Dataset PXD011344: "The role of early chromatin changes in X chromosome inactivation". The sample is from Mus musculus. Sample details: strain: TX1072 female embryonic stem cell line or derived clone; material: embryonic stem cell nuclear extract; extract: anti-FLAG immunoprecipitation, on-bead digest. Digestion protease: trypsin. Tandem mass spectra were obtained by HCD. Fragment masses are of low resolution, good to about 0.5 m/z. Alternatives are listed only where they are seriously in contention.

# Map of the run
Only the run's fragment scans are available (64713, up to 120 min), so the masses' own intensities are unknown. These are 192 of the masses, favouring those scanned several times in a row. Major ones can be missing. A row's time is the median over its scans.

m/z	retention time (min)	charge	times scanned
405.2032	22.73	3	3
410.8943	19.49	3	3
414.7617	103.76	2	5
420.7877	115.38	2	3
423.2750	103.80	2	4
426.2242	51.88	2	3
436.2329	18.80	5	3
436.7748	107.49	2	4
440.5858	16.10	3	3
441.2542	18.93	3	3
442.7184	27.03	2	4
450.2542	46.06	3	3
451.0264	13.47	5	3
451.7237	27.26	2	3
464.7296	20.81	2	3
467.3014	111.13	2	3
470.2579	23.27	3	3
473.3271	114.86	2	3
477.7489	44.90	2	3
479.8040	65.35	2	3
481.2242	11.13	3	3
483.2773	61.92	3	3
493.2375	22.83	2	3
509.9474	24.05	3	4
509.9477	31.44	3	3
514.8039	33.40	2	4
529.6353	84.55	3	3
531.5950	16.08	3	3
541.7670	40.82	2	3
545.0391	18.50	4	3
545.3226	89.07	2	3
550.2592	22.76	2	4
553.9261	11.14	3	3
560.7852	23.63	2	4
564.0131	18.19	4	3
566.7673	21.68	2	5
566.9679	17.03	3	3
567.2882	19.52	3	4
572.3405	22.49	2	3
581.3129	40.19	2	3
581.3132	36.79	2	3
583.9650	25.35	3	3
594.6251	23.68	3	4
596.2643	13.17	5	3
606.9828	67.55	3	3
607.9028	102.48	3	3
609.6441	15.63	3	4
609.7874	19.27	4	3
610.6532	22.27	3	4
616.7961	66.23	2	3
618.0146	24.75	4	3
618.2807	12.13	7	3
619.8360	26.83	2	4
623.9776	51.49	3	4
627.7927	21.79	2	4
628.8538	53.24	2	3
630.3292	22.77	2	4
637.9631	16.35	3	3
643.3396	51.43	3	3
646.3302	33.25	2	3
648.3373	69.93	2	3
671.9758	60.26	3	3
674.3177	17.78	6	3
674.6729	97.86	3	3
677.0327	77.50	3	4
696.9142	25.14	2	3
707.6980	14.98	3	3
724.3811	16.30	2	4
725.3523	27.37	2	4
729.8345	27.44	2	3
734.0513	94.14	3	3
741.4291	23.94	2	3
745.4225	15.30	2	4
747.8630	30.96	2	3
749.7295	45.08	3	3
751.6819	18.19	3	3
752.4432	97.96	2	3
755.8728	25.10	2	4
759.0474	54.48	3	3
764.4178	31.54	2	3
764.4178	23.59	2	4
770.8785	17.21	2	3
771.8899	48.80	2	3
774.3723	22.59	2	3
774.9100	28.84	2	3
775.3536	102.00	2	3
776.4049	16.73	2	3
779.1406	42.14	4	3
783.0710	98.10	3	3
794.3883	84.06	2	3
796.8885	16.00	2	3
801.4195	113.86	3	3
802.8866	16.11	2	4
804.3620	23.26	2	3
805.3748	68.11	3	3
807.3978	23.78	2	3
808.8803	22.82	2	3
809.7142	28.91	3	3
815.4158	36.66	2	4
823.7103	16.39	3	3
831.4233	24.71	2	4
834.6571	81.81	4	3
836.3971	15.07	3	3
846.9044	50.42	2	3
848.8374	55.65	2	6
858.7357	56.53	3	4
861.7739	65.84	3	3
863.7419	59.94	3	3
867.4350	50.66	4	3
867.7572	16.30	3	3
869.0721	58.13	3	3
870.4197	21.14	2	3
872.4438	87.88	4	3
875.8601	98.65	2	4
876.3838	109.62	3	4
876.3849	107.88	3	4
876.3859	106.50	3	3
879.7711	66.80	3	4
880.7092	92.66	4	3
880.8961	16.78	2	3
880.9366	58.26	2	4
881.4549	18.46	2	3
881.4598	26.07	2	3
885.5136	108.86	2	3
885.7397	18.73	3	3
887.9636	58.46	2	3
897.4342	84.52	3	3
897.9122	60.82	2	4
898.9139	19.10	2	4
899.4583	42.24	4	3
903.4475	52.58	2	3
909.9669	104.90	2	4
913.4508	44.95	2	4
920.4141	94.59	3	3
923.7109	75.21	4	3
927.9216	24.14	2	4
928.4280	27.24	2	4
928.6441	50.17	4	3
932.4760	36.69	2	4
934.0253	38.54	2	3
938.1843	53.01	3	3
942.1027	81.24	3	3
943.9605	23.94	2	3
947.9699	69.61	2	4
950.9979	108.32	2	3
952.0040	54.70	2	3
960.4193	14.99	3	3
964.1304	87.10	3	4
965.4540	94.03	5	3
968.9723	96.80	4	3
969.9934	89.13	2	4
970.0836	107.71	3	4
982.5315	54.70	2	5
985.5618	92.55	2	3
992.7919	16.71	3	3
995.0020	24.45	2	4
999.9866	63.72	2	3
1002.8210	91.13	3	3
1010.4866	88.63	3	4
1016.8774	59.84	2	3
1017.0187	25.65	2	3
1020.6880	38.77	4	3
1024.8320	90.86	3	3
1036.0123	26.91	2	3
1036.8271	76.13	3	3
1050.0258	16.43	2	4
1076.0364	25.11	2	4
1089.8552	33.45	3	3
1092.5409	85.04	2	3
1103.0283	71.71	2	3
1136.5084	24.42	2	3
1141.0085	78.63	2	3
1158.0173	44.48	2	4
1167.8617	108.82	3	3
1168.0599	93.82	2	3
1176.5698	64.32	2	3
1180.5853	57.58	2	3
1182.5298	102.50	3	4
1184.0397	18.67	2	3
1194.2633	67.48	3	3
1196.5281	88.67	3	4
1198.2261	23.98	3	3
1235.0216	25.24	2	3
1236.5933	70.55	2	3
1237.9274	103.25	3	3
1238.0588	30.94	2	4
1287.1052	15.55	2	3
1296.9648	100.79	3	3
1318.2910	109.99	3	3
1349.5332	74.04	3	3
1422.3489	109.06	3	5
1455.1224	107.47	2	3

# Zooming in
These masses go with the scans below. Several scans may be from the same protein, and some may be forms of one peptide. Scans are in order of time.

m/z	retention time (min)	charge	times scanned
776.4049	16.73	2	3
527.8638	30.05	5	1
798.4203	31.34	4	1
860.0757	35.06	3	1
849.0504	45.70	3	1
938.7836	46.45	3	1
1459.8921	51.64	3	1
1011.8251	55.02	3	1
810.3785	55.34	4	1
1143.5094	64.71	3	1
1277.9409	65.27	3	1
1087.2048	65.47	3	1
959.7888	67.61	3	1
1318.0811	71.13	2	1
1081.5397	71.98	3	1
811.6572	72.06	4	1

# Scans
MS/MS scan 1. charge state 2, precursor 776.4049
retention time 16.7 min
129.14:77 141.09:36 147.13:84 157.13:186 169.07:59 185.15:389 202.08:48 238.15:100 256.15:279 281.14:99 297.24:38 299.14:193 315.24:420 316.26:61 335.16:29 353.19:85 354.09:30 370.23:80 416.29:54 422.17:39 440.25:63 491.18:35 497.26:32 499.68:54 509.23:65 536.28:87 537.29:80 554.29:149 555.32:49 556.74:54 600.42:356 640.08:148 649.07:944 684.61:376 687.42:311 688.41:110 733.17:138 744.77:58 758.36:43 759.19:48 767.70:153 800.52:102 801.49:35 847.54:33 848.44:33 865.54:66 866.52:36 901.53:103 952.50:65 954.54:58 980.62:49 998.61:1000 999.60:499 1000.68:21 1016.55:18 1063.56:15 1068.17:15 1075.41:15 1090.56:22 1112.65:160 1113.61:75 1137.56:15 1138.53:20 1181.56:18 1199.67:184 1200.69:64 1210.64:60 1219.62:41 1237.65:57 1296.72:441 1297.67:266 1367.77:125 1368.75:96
Best match: SPAPSNPTLSPSTPAK (very strong, 99%)
Ion assignments: 998.61 -> y10+, 649.07 -> y13++, 999.60 -> y10+ iso1, 1296.72 -> y13+, 315.24 -> y3+, 185.15 -> b2+, 684.61 -> y14++, 600.42 -> y6+, 687.42 -> y7+, 256.15 -> b3+, 1297.67 -> y13+ iso1, 157.13 -> a2+, 1199.67 -> y12+, 1112.65 -> y11+, 767.70 -> prec-H2O++, 554.29 -> b6+, 640.08 -> y13-H2O++, 733.17 -> y15++, 1367.77 -> y14+, 688.41 -> y7+ iso1, 901.53 -> y9+, 800.52 -> y8+, 238.15 -> b3-H2O+, 1368.75 -> y14+ iso1, 536.28 -> b6-H2O+, 353.19 -> b4+, 147.13 -> y1+, 129.14 -> y1-H2O+, 1113.61 -> y11+ iso1, 865.54 -> b9+, 952.50 -> b10+, 1200.69 -> y12+ iso1, 440.25 -> b5+, 1237.65 -> b13+, 416.29 -> y4+, 555.32 -> b6+ iso1, 980.62 -> y10-H2O+, 1219.62 -> b13-H2O+, 422.17 -> b5-H2O+, 297.24 -> y3-H2O+, 866.52 -> b9+ iso1, 801.49 -> y8+ iso1, 848.44 -> b9-NH3+, 847.54 -> b9-H2O+, 354.09 -> b4+ iso1, 335.16 -> b4-H2O+

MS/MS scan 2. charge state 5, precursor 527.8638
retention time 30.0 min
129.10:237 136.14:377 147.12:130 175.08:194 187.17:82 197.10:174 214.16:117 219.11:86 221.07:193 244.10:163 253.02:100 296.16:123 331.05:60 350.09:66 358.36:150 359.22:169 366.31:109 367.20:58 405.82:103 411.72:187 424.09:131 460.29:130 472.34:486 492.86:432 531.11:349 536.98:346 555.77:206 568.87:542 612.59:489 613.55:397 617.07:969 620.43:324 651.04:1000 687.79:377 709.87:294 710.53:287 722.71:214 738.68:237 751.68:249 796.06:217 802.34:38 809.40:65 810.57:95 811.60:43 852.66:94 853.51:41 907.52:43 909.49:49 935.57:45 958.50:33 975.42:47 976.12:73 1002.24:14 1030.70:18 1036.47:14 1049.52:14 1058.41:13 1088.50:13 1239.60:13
Best match: no peptide assigned

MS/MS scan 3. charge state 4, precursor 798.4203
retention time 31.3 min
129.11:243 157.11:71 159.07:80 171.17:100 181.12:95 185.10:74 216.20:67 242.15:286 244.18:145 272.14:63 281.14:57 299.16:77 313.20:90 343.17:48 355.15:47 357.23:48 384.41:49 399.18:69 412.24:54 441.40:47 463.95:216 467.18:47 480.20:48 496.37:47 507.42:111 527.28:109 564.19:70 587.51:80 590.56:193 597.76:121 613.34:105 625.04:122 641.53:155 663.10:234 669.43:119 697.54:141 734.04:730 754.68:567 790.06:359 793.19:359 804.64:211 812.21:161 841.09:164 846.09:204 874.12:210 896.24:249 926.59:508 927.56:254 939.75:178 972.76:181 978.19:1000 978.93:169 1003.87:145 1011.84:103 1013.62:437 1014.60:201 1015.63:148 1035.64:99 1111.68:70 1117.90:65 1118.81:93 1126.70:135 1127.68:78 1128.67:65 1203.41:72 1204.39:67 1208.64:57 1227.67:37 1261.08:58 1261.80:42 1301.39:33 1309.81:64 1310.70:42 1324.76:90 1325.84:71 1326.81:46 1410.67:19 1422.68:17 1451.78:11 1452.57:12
Best match: ASTPSQVN[Deamidated]GITGAKSPAPSNPTLSPSTPAKTPK (weak, 60%); else ASTPSQVNGITGAKSPAPSN[Deamidated]PTLSPSTPAKTPK (very weak, 25%); else ASTPSQ[Deamidated]VNGITGAKSPAPSNPTLSPSTPAKTPK (very weak, 10%)
Too few site-determining ions to place the modification firmly.
Ion assignments (best match): 978.19 -> y30+++, 926.59 -> y9+, 1013.62 -> y10+, 242.15 -> b3-H2O+, 927.56 -> y9+ iso1, 896.24 -> y18++, 129.11 -> y1-H2O+, 663.10 -> y13++, 463.95 -> y9++, 874.12 -> y27+++, 1014.60 -> y10+ iso1, 939.75 -> y19++, 841.09 -> y26+++, 812.21 -> y16++, 641.53 -> y6+, 1003.87 -> y20++, 244.18 -> y2+, 1126.70 -> y11+, 597.76 -> y18+++, 669.43 -> y20+++, 507.42 -> y10++, 527.28 -> y5-NH3+, 1011.84 -> y31+++, 1324.76 -> y13+, 159.07 -> b2+, 1127.68 -> y11+ iso1, 1203.41 -> y25++, 1325.84 -> y13+ iso1, 1261.08 -> y26++, 357.23 -> b4+, 1227.67 -> y12+, 1301.39 -> y27-H2O++

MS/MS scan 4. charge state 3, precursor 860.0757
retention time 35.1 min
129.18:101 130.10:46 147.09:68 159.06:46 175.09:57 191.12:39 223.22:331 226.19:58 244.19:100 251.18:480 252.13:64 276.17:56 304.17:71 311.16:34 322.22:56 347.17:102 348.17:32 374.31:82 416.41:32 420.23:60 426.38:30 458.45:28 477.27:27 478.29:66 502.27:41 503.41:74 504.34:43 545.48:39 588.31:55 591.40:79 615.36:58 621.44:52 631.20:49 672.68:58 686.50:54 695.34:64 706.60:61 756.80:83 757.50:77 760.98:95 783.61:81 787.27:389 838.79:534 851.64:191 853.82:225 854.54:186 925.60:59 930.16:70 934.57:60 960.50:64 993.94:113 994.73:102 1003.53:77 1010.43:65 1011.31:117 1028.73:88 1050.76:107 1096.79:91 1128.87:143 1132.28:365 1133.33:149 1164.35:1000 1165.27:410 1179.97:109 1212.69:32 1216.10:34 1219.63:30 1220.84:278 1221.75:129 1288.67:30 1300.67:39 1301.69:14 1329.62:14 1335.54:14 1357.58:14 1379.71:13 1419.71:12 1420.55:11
Best match: not identified

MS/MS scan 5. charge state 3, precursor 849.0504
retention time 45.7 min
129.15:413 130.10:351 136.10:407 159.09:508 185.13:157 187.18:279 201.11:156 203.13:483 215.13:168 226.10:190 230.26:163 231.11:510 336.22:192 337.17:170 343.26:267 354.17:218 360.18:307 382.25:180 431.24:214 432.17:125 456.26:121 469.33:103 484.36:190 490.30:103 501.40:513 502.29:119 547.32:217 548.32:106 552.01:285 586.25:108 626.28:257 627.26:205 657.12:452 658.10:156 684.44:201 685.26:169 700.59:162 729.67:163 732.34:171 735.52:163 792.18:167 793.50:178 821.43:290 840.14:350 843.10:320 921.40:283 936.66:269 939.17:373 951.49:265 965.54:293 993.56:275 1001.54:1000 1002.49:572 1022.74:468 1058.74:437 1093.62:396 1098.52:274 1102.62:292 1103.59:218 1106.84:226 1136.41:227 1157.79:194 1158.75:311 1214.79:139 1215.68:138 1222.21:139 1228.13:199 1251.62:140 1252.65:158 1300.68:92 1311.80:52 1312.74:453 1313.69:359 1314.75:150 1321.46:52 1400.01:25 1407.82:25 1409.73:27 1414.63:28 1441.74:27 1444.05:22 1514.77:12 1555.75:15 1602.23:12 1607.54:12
Best match: TEEAADGGMQNEPLTPGYHGFPAR (very strong, 99%)
Ion assignments: 1001.54 -> y9+, 1002.49 -> y9+ iso1, 501.40 -> y9++, 231.11 -> b2+, 203.13 -> a2+, 1022.74 -> y19++, 1312.74 -> y12+, 657.12 -> y12++, 136.10 -> imm. Y, 1093.62 -> y21++, 1313.69 -> y12+ iso1, 360.18 -> b3+, 1102.62 -> y10+, 821.43 -> b16++, 552.01 -> y10++, 936.66 -> y17++, 343.26 -> y3+, 1103.59 -> y10+ iso1, 547.32 -> y5+, 431.24 -> b4+, 684.44 -> y6+, 729.67 -> y21+++, 1215.68 -> y11+, 548.32 -> y5+ iso1, 490.30 -> y4+, 1441.74 -> y13+, 1555.75 -> y14+

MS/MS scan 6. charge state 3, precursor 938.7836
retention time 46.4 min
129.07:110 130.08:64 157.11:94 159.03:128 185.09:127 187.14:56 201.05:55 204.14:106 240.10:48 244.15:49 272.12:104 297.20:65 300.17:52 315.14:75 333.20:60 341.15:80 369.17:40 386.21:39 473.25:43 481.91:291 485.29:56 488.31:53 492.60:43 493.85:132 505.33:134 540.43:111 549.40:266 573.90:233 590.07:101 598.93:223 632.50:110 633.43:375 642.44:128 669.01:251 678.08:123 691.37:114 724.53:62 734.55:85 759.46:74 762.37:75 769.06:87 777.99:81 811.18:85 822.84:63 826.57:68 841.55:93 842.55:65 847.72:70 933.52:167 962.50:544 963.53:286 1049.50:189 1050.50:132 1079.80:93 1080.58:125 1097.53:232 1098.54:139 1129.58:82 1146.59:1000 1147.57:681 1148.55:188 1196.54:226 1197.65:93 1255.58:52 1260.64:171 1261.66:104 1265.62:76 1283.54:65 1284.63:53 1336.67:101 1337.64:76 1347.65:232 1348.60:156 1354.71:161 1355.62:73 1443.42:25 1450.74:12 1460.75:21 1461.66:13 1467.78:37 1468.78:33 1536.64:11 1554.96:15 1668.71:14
Best match: LWTHTSDQQVSAISNPSPCASVTAEGK (very strong, 99%)
Ion assignments: 1146.59 -> y12+, 1147.57 -> y12+ iso1, 962.50 -> y10+, 633.43 -> b11-H2O++, 481.91 -> y10++, 963.53 -> y10+ iso1, 549.40 -> b9++, 573.90 -> y12++, 1097.53 -> b9+, 1347.65 -> y14+, 1196.54 -> b10+, 598.93 -> b10++, 1049.50 -> y11+, 1260.64 -> y13+, 1354.71 -> b12+, 1348.60 -> y14+ iso1, 1098.54 -> b9+ iso1, 505.33 -> y5+, 1050.50 -> y11+ iso1, 642.44 -> b11++, 159.03 -> imm. W, 678.08 -> b12++, 691.37 -> y7+, 129.07 -> y1-H2O+, 204.14 -> y2+, 272.12 -> a2+, 1261.66 -> y13+ iso1, 1336.67 -> b12-H2O+, 841.55 -> b7+, 1197.65 -> b10+ iso1, 769.06 -> b14-H2O++, 734.55 -> b13++, 1129.58 -> y12-NH3+, 777.99 -> b14++, 1265.62 -> b11-H2O+, 762.37 -> y8+, 315.14 -> y3-H2O+, 1355.62 -> b12+ iso1, 1283.54 -> b11+, 333.20 -> y3+, 485.29 -> b8++, 187.14 -> y2-NH3+, 1284.63 -> b11+ iso1, 488.31 -> y5-NH3+, 300.17 -> b2+, 386.21 -> y4-H2O+, 1467.78 -> b13+, 1468.78 -> b13+ iso1, 1460.75 -> y15+, 1668.71 -> b15+, 1461.66 -> y15+ iso1, 1450.74 -> b13-NH3+

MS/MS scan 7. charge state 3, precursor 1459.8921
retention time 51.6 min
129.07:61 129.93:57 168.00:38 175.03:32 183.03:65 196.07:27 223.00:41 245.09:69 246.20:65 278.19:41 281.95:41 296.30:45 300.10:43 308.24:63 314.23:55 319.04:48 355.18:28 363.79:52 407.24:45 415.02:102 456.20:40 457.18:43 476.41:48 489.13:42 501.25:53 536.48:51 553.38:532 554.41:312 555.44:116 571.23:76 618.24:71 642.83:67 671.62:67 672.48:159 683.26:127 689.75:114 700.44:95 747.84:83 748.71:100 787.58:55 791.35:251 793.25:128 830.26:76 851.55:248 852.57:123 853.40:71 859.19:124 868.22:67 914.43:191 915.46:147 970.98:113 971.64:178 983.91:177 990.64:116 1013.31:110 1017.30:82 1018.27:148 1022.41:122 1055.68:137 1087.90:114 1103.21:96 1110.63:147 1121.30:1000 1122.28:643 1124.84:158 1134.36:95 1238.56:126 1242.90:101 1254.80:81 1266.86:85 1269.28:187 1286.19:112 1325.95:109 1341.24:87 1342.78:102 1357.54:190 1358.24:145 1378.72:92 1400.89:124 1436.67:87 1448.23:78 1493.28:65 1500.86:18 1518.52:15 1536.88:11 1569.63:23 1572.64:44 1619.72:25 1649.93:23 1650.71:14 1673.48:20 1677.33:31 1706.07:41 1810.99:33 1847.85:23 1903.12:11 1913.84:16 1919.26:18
Best match: none found

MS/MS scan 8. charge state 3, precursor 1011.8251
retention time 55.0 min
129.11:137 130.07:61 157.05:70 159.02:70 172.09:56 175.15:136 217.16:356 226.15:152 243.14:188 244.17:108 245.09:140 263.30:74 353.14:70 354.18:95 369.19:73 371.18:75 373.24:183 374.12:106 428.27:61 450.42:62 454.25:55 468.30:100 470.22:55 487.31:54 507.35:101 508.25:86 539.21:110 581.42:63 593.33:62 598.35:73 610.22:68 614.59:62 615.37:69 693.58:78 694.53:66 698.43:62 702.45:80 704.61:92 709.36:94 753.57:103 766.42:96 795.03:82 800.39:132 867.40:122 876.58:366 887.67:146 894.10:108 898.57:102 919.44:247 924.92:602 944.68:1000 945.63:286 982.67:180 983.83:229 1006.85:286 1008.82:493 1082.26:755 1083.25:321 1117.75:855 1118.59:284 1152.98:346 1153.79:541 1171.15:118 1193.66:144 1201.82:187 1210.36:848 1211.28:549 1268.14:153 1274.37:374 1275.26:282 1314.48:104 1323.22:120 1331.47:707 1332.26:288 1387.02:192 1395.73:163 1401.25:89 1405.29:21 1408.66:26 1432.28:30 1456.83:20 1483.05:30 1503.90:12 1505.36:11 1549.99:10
Best match: MIQNQNAAFQPNQYQMLGGPGGYPPRR (very strong, 99%)
Ion assignments: 944.68 -> y17++, 1117.75 -> y20++, 1210.36 -> y22++, 1082.26 -> y19++, 1331.47 -> y24++, 1008.82 -> y18++, 1274.37 -> y23++, 217.16 -> a2+, 1152.98 -> y21++, 373.24 -> b3+, 245.09 -> b2+, 175.15 -> y1+, 800.39 -> b7+, 507.35 -> y4-H2O+ or y10++, 693.58 -> y13++, 263.30 -> y4++, 598.35 -> b5-NH3+, 157.05 -> y1-H2O+, 615.37 -> b5+, 450.42 -> y8++, 428.27 -> y3+, 470.22 -> b4-NH3+, 487.31 -> b4+

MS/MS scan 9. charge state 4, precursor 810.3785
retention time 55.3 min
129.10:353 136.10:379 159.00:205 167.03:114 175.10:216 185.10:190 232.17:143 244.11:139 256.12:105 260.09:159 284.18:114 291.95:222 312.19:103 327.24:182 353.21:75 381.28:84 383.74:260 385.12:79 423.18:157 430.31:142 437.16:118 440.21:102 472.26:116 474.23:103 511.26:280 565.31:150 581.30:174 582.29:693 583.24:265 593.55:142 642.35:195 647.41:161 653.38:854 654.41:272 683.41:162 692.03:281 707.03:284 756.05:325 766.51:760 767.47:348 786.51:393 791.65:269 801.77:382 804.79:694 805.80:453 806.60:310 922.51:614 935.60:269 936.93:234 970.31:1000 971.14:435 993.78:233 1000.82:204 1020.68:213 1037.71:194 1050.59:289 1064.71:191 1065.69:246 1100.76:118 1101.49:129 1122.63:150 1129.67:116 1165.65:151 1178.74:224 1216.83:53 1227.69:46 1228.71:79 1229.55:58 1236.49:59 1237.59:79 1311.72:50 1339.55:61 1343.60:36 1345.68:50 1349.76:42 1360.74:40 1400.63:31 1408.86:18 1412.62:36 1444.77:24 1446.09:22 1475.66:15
Best match: QMYQQQQEEYKDWASSSAQGVIAAAQHR (very strong, 99%)
Ion assignments: 653.38 -> y6+, 766.51 -> y7+, 582.29 -> y5+, 922.51 -> y9+, 136.10 -> imm. Y, 767.47 -> y7+ iso1, 1050.59 -> y10+, 692.03 -> y14++, 511.26 -> y4+, 654.41 -> y6+ iso1, 583.24 -> y5+ iso1, 383.74 -> y7++, 1178.74 -> b20-H2O++, 291.95 -> y5++, 175.10 -> y1+, 159.00 -> imm. W, 1037.71 -> y27+++, 327.24 -> y6++, 260.09 -> b2+, 423.18 -> b3+, 565.31 -> y5-NH3+, 232.17 -> a2+, 256.12 -> y4++, 312.19 -> y2+, 440.21 -> y3+, 1339.55 -> b10-NH3+, 1216.83 -> y22++

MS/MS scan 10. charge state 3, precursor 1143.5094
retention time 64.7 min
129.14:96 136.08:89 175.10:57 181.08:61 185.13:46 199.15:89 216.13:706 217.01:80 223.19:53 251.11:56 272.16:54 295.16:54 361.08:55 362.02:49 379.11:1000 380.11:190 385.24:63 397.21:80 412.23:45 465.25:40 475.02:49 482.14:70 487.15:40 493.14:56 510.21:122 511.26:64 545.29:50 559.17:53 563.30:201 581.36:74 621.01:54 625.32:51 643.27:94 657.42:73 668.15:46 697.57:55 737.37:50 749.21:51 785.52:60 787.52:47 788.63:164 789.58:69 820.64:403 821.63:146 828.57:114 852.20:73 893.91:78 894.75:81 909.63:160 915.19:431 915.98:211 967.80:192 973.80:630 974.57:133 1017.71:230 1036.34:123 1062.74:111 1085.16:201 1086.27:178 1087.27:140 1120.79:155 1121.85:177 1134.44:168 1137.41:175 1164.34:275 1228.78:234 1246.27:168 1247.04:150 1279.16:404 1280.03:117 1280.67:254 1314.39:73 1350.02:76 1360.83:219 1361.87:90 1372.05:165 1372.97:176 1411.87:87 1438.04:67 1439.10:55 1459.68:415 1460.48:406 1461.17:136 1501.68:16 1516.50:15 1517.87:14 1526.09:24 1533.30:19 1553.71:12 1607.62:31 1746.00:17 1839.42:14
Best match: no reliable match

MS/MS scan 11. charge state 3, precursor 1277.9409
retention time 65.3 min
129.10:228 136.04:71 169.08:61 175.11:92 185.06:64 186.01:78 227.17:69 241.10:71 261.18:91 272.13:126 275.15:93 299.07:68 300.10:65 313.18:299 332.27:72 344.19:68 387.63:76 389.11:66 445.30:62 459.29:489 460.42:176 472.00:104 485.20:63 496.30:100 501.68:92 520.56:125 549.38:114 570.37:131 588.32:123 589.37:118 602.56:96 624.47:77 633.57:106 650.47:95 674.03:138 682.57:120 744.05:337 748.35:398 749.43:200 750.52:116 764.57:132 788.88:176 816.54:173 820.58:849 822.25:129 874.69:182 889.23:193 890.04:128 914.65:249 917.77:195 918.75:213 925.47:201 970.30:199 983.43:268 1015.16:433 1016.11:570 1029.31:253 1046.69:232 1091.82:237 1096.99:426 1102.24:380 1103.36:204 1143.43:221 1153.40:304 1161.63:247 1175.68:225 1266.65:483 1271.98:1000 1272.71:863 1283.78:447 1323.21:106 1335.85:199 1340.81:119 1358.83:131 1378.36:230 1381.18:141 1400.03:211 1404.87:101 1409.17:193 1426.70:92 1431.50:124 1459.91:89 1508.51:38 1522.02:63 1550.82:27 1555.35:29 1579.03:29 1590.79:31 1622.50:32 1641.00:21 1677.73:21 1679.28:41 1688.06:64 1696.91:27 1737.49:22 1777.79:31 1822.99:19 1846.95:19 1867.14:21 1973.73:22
Best match: unassigned

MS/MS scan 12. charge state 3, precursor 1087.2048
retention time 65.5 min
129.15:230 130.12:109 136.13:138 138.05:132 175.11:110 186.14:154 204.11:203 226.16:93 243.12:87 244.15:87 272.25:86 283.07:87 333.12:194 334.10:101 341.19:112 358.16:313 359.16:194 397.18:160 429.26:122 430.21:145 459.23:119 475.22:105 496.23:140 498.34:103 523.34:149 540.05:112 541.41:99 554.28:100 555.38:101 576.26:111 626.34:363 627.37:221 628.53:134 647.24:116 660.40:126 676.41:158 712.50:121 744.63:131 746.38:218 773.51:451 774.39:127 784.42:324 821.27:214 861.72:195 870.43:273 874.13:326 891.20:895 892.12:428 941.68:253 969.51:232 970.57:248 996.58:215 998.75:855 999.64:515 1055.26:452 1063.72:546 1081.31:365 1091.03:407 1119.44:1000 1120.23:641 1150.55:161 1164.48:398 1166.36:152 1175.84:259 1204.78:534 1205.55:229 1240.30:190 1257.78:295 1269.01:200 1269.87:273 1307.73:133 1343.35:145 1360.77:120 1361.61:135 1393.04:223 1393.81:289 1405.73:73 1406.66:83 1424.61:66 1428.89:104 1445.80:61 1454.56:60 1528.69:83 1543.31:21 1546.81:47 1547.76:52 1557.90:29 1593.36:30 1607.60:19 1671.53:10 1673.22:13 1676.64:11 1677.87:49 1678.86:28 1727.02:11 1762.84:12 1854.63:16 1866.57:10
Best match: FGQAATM[Oxidation]EGIGAIGGTPPAFN[Deamidated]RPAPGAEFAPNK (weak, 55%); else FGQAATM[Oxidation]EGIGAIGGTPPAFNRPAPGAEFAPN[Deamidated]K (very weak, 10%)
Too few site-determining ions to place the modification firmly.
Ion assignments (best match): 1119.44 -> y23++, 891.20 -> y17++ or b9-H2O+, 998.75 -> y20++, 1204.78 -> y25++, 1055.26 -> y21++, 1091.03 -> y22++, 784.42 -> y24+++, 358.16 -> y3+, 970.57 -> y19++, 129.15 -> y1-H2O+, 1393.04 -> y28++, 1269.01 -> y26++ or b27-H2O++, 333.12 -> b3+, 1150.55 -> b12+, 429.26 -> y4+, 341.19 -> y3-NH3+, 576.26 -> y5+ or b6+, 475.22 -> b5+, 1428.89 -> y29++, 244.15 -> y2-NH3+, 243.12 -> y2-H2O+, 1528.69 -> y31++

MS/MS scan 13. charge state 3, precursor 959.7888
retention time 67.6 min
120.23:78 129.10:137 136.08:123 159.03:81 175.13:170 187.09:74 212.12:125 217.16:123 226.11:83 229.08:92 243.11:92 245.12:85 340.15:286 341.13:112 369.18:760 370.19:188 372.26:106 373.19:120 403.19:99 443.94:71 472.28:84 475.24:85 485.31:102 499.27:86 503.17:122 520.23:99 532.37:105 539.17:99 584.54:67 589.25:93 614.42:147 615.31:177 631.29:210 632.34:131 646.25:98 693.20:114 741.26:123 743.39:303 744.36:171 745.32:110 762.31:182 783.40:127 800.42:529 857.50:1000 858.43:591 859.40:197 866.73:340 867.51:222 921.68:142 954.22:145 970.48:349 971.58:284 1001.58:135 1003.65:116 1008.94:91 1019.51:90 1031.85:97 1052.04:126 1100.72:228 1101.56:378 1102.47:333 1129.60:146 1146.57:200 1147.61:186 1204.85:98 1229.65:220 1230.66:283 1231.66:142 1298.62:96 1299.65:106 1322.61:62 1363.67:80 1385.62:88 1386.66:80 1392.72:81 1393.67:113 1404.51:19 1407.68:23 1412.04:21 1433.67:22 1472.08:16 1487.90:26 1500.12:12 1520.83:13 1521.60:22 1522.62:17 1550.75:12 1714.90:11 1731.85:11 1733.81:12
Compared with scan 8, the neutral mass is about 156.11 Da lighter. Recurring here: scan 8's b2+, b3+, b5+ and y1+. Shifted by that mass, divided by the ion's charge: that scan's y8++ to 372.26 (y7++ here), y17++ to 866.73 (y16++ here).
Best match: MIQNQNAAFQPNQYQMLGGPGGYPPR (very strong, 99%)
Ion assignments: 857.50 -> y9+, 369.18 -> y3+, 858.43 -> y9+ iso1, 800.42 -> y8+ or b7+, 1101.56 -> y11+, 970.48 -> y10+, 866.73 -> y16++, 1102.47 -> y11+ iso1, 743.39 -> y7+, 1229.65 -> y12+, 1146.57 -> b10+, 370.19 -> y3+ iso1, 615.31 -> b5+, 744.36 -> y7+ iso1, 175.13 -> y1+, 1129.60 -> b10-NH3+, 783.40 -> b7-NH3+ or y8-NH3+, 217.16 -> a2+, 136.08 -> imm. Y, 373.19 -> b3+, 372.26 -> y7++, 532.37 -> y4+, 646.25 -> y6+, 589.25 -> y5+, 245.12 -> b2+, 1392.72 -> y13+, 120.23 -> imm. F, 187.09 -> b3++, 1520.83 -> y14+, 1731.85 -> y16+

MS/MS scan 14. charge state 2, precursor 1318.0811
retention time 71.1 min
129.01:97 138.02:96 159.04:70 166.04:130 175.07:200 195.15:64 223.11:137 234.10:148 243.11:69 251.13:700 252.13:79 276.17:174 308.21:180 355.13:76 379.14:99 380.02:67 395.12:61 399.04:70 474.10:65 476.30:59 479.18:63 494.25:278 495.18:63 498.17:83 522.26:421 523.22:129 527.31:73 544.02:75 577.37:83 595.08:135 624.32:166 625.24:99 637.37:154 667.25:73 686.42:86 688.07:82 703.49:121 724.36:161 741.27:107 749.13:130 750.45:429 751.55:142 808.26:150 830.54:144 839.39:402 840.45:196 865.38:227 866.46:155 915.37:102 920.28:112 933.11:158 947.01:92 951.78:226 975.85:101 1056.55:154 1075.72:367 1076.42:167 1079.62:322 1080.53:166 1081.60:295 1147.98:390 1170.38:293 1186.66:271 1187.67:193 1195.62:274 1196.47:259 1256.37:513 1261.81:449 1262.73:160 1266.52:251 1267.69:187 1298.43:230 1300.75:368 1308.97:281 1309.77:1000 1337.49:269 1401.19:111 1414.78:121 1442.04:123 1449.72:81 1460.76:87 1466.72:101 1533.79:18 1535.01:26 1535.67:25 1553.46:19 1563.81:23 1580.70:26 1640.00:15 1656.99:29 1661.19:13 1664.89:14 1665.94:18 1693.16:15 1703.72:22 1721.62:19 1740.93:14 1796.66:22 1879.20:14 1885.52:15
Best match: LHGADTEDSEDQAANCLDLDFVTR (very strong, 99%)
Ion assignments: 251.13 -> b2+, 1261.81 -> y23++, 750.45 -> y6+, 522.26 -> y4+, 839.39 -> b8+, 1081.60 -> y9+, 1170.38 -> b11+, 1308.97 -> prec-H2O++, 494.25 -> b5+, 1195.62 -> y10+, 1337.49 -> y12+, 1196.47 -> y10+ iso1, 1266.52 -> y11+, 1298.43 -> b12+, 865.38 -> y7+, 175.07 -> y1+, 840.45 -> b8+ iso1, 1267.69 -> y11+ iso1, 308.21 -> b3+, 276.17 -> y2+, 724.36 -> b7+, 866.46 -> y7+ iso1, 637.37 -> y5+, 751.55 -> y6+ iso1, 223.11 -> a2+, 595.08 -> b6+, 523.22 -> y4+ iso1, 379.14 -> b4+, 577.37 -> b6-H2O+, 495.18 -> b5+ iso1, 476.30 -> b5-H2O+, 1580.70 -> y14+, 1563.81 -> y14-NH3+, 1796.66 -> y16+

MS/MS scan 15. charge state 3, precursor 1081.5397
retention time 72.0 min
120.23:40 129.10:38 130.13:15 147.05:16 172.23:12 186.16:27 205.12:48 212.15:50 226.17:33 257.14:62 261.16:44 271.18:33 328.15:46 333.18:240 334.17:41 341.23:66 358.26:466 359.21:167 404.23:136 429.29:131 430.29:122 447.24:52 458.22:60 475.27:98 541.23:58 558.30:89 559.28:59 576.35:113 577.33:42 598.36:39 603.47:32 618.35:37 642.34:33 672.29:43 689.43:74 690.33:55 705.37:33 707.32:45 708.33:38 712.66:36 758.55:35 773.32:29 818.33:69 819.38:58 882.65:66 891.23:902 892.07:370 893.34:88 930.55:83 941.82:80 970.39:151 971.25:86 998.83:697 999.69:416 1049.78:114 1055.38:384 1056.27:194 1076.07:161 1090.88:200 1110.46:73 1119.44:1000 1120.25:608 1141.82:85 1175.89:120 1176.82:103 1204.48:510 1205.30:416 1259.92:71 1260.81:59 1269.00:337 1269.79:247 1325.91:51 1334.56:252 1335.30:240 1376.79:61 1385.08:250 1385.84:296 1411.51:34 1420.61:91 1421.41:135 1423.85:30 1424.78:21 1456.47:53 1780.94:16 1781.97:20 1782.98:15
Best match: FGQAATMEGIGAIGGTPPAFNRPAPGAEFAPNK (very strong, 99%)
Ion assignments: 1119.44 -> y23++, 891.23 -> y17++, 998.83 -> y20++, 1204.48 -> y25++, 358.26 -> y3+, 1055.38 -> y21++, 1269.00 -> y26++, 1334.56 -> y27++ or b28++, 1385.08 -> y28++, 333.18 -> b3+, 1090.88 -> y22++, 970.39 -> y19++, 404.23 -> b4+, 429.29 -> y4+, 1175.89 -> y24++, 576.35 -> y5+ or b6+, 475.27 -> b5+, 1420.61 -> y29++, 558.30 -> b6-H2O+ or y5-H2O+, 893.34 -> b9+, 930.55 -> y9+, 941.82 -> y18++, 689.43 -> b7-H2O+, 818.33 -> b8-H2O+, 341.23 -> y3-NH3+, 458.22 -> b5-NH3+, 205.12 -> b2+, 707.32 -> b7+, 261.16 -> y2+, 129.10 -> y1-H2O+, 705.37 -> y6+, 1781.97 -> y17+ iso1, 147.05 -> y1+, 1780.94 -> y17+

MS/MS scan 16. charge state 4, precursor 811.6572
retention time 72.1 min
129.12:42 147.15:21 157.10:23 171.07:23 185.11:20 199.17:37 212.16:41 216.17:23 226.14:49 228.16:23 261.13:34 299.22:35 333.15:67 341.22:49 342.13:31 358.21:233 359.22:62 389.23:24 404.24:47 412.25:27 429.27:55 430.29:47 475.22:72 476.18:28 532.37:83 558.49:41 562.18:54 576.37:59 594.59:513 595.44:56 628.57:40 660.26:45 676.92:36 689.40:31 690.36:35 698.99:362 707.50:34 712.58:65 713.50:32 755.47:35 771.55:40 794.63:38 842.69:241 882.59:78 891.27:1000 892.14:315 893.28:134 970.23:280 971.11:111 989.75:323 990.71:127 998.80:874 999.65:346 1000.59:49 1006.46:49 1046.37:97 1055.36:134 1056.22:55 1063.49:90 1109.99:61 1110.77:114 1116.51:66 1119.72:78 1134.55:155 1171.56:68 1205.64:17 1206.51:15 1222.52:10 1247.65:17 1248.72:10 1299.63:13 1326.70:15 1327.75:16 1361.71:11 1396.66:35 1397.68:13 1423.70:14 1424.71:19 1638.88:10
Best match: FGQAATMEGIGAIGGTPPAFNRPAPGAEFAPNK picked at isotope +1 (moderate, 65%); else FGQAATMEGIGAIGGTPPAFNRPAPGAEFAPN[Deamidated]K (very weak, 10%); else FGQAATMEGIGAIGGTPPAFN[Deamidated]RPAPGAEFAPNK (very weak, 10%)
Ion assignments (best match): 891.27 -> y17++, 998.80 -> y20++, 594.59 -> y17+++, 989.75 -> y20-H2O++, 970.23 -> y19++, 842.69 -> y16++, 358.21 -> y3+, 1134.55 -> b12+, 1055.36 -> y21++, 1046.37 -> b11-NH3+ or y21-H2O++, 1063.49 -> b11+, 532.37 -> b11++, 475.22 -> b5+, 333.15 -> b3+, 1116.51 -> b12-H2O+, 359.22 -> y3+ iso1, 429.27 -> y4+, 341.22 -> y3-NH3+, 1006.46 -> b10+, 404.24 -> b4+, 129.12 -> y1-H2O+, 771.55 -> b17-H2O++, 690.36 -> b7-NH3+, 261.13 -> y2+, 689.40 -> b7-H2O+, 476.18 -> b5+ iso1, 412.25 -> y4-NH3+, 147.15 -> y1+, 1247.65 -> b13+, 1361.71 -> b15+, 1248.72 -> b13+ iso1

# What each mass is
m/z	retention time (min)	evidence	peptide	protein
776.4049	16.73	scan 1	SPAPSNPTLSPSTPAK	Mybbp1a
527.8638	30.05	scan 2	no label	-
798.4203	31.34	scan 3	ASTPSQVN[Deamidated]GITGAKSPAPSNPTLSPSTPAKTPK (site uncertain)	Mybbp1a
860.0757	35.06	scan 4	no label	-
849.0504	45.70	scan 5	TEEAADGGMQNEPLTPGYHGFPAR	Rbfox2
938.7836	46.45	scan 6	LWTHTSDQQVSAISNPSPCASVTAEGK	Ndc1
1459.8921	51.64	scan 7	no label	-
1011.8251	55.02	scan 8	MIQNQNAAFQPNQYQMLGGPGGYPPRR	Xrn2
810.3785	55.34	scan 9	QMYQQQQEEYKDWASSSAQGVIAAAQHR	Tcf20
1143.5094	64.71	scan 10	no label	-
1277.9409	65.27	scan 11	no label	-
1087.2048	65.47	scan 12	FGQAATM[Oxidation]EGIGAIGGTPPAFN[Deamidated]RPAPGAEFAPNK (uncertain)	Nono, if the peptide is right
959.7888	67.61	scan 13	MIQNQNAAFQPNQYQMLGGPGGYPPR	Xrn2
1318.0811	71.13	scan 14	LHGADTEDSEDQAANCLDLDFVTR	Mybbp1a
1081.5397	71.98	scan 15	FGQAATMEGIGAIGGTPPAFNRPAPGAEFAPNK	Nono
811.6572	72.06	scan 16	FGQAATMEGIGAIGGTPPAFNRPAPGAEFAPNK picked at isotope +1 (modification uncertain)	Nono

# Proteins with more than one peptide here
- Scans 1, 3 and 14: 3 peptides of Myb-binding protein 1A (Mybbp1a, Q7TPV4). These scans cover residues 948-971 and 1230-1262 of its 1344 residues.
- Scans 8 and 13: 2 peptides of 5'-3' exoribonuclease 2 (Xrn2, Q9DBR1). These scans cover residues 896-922 of its 951 residues.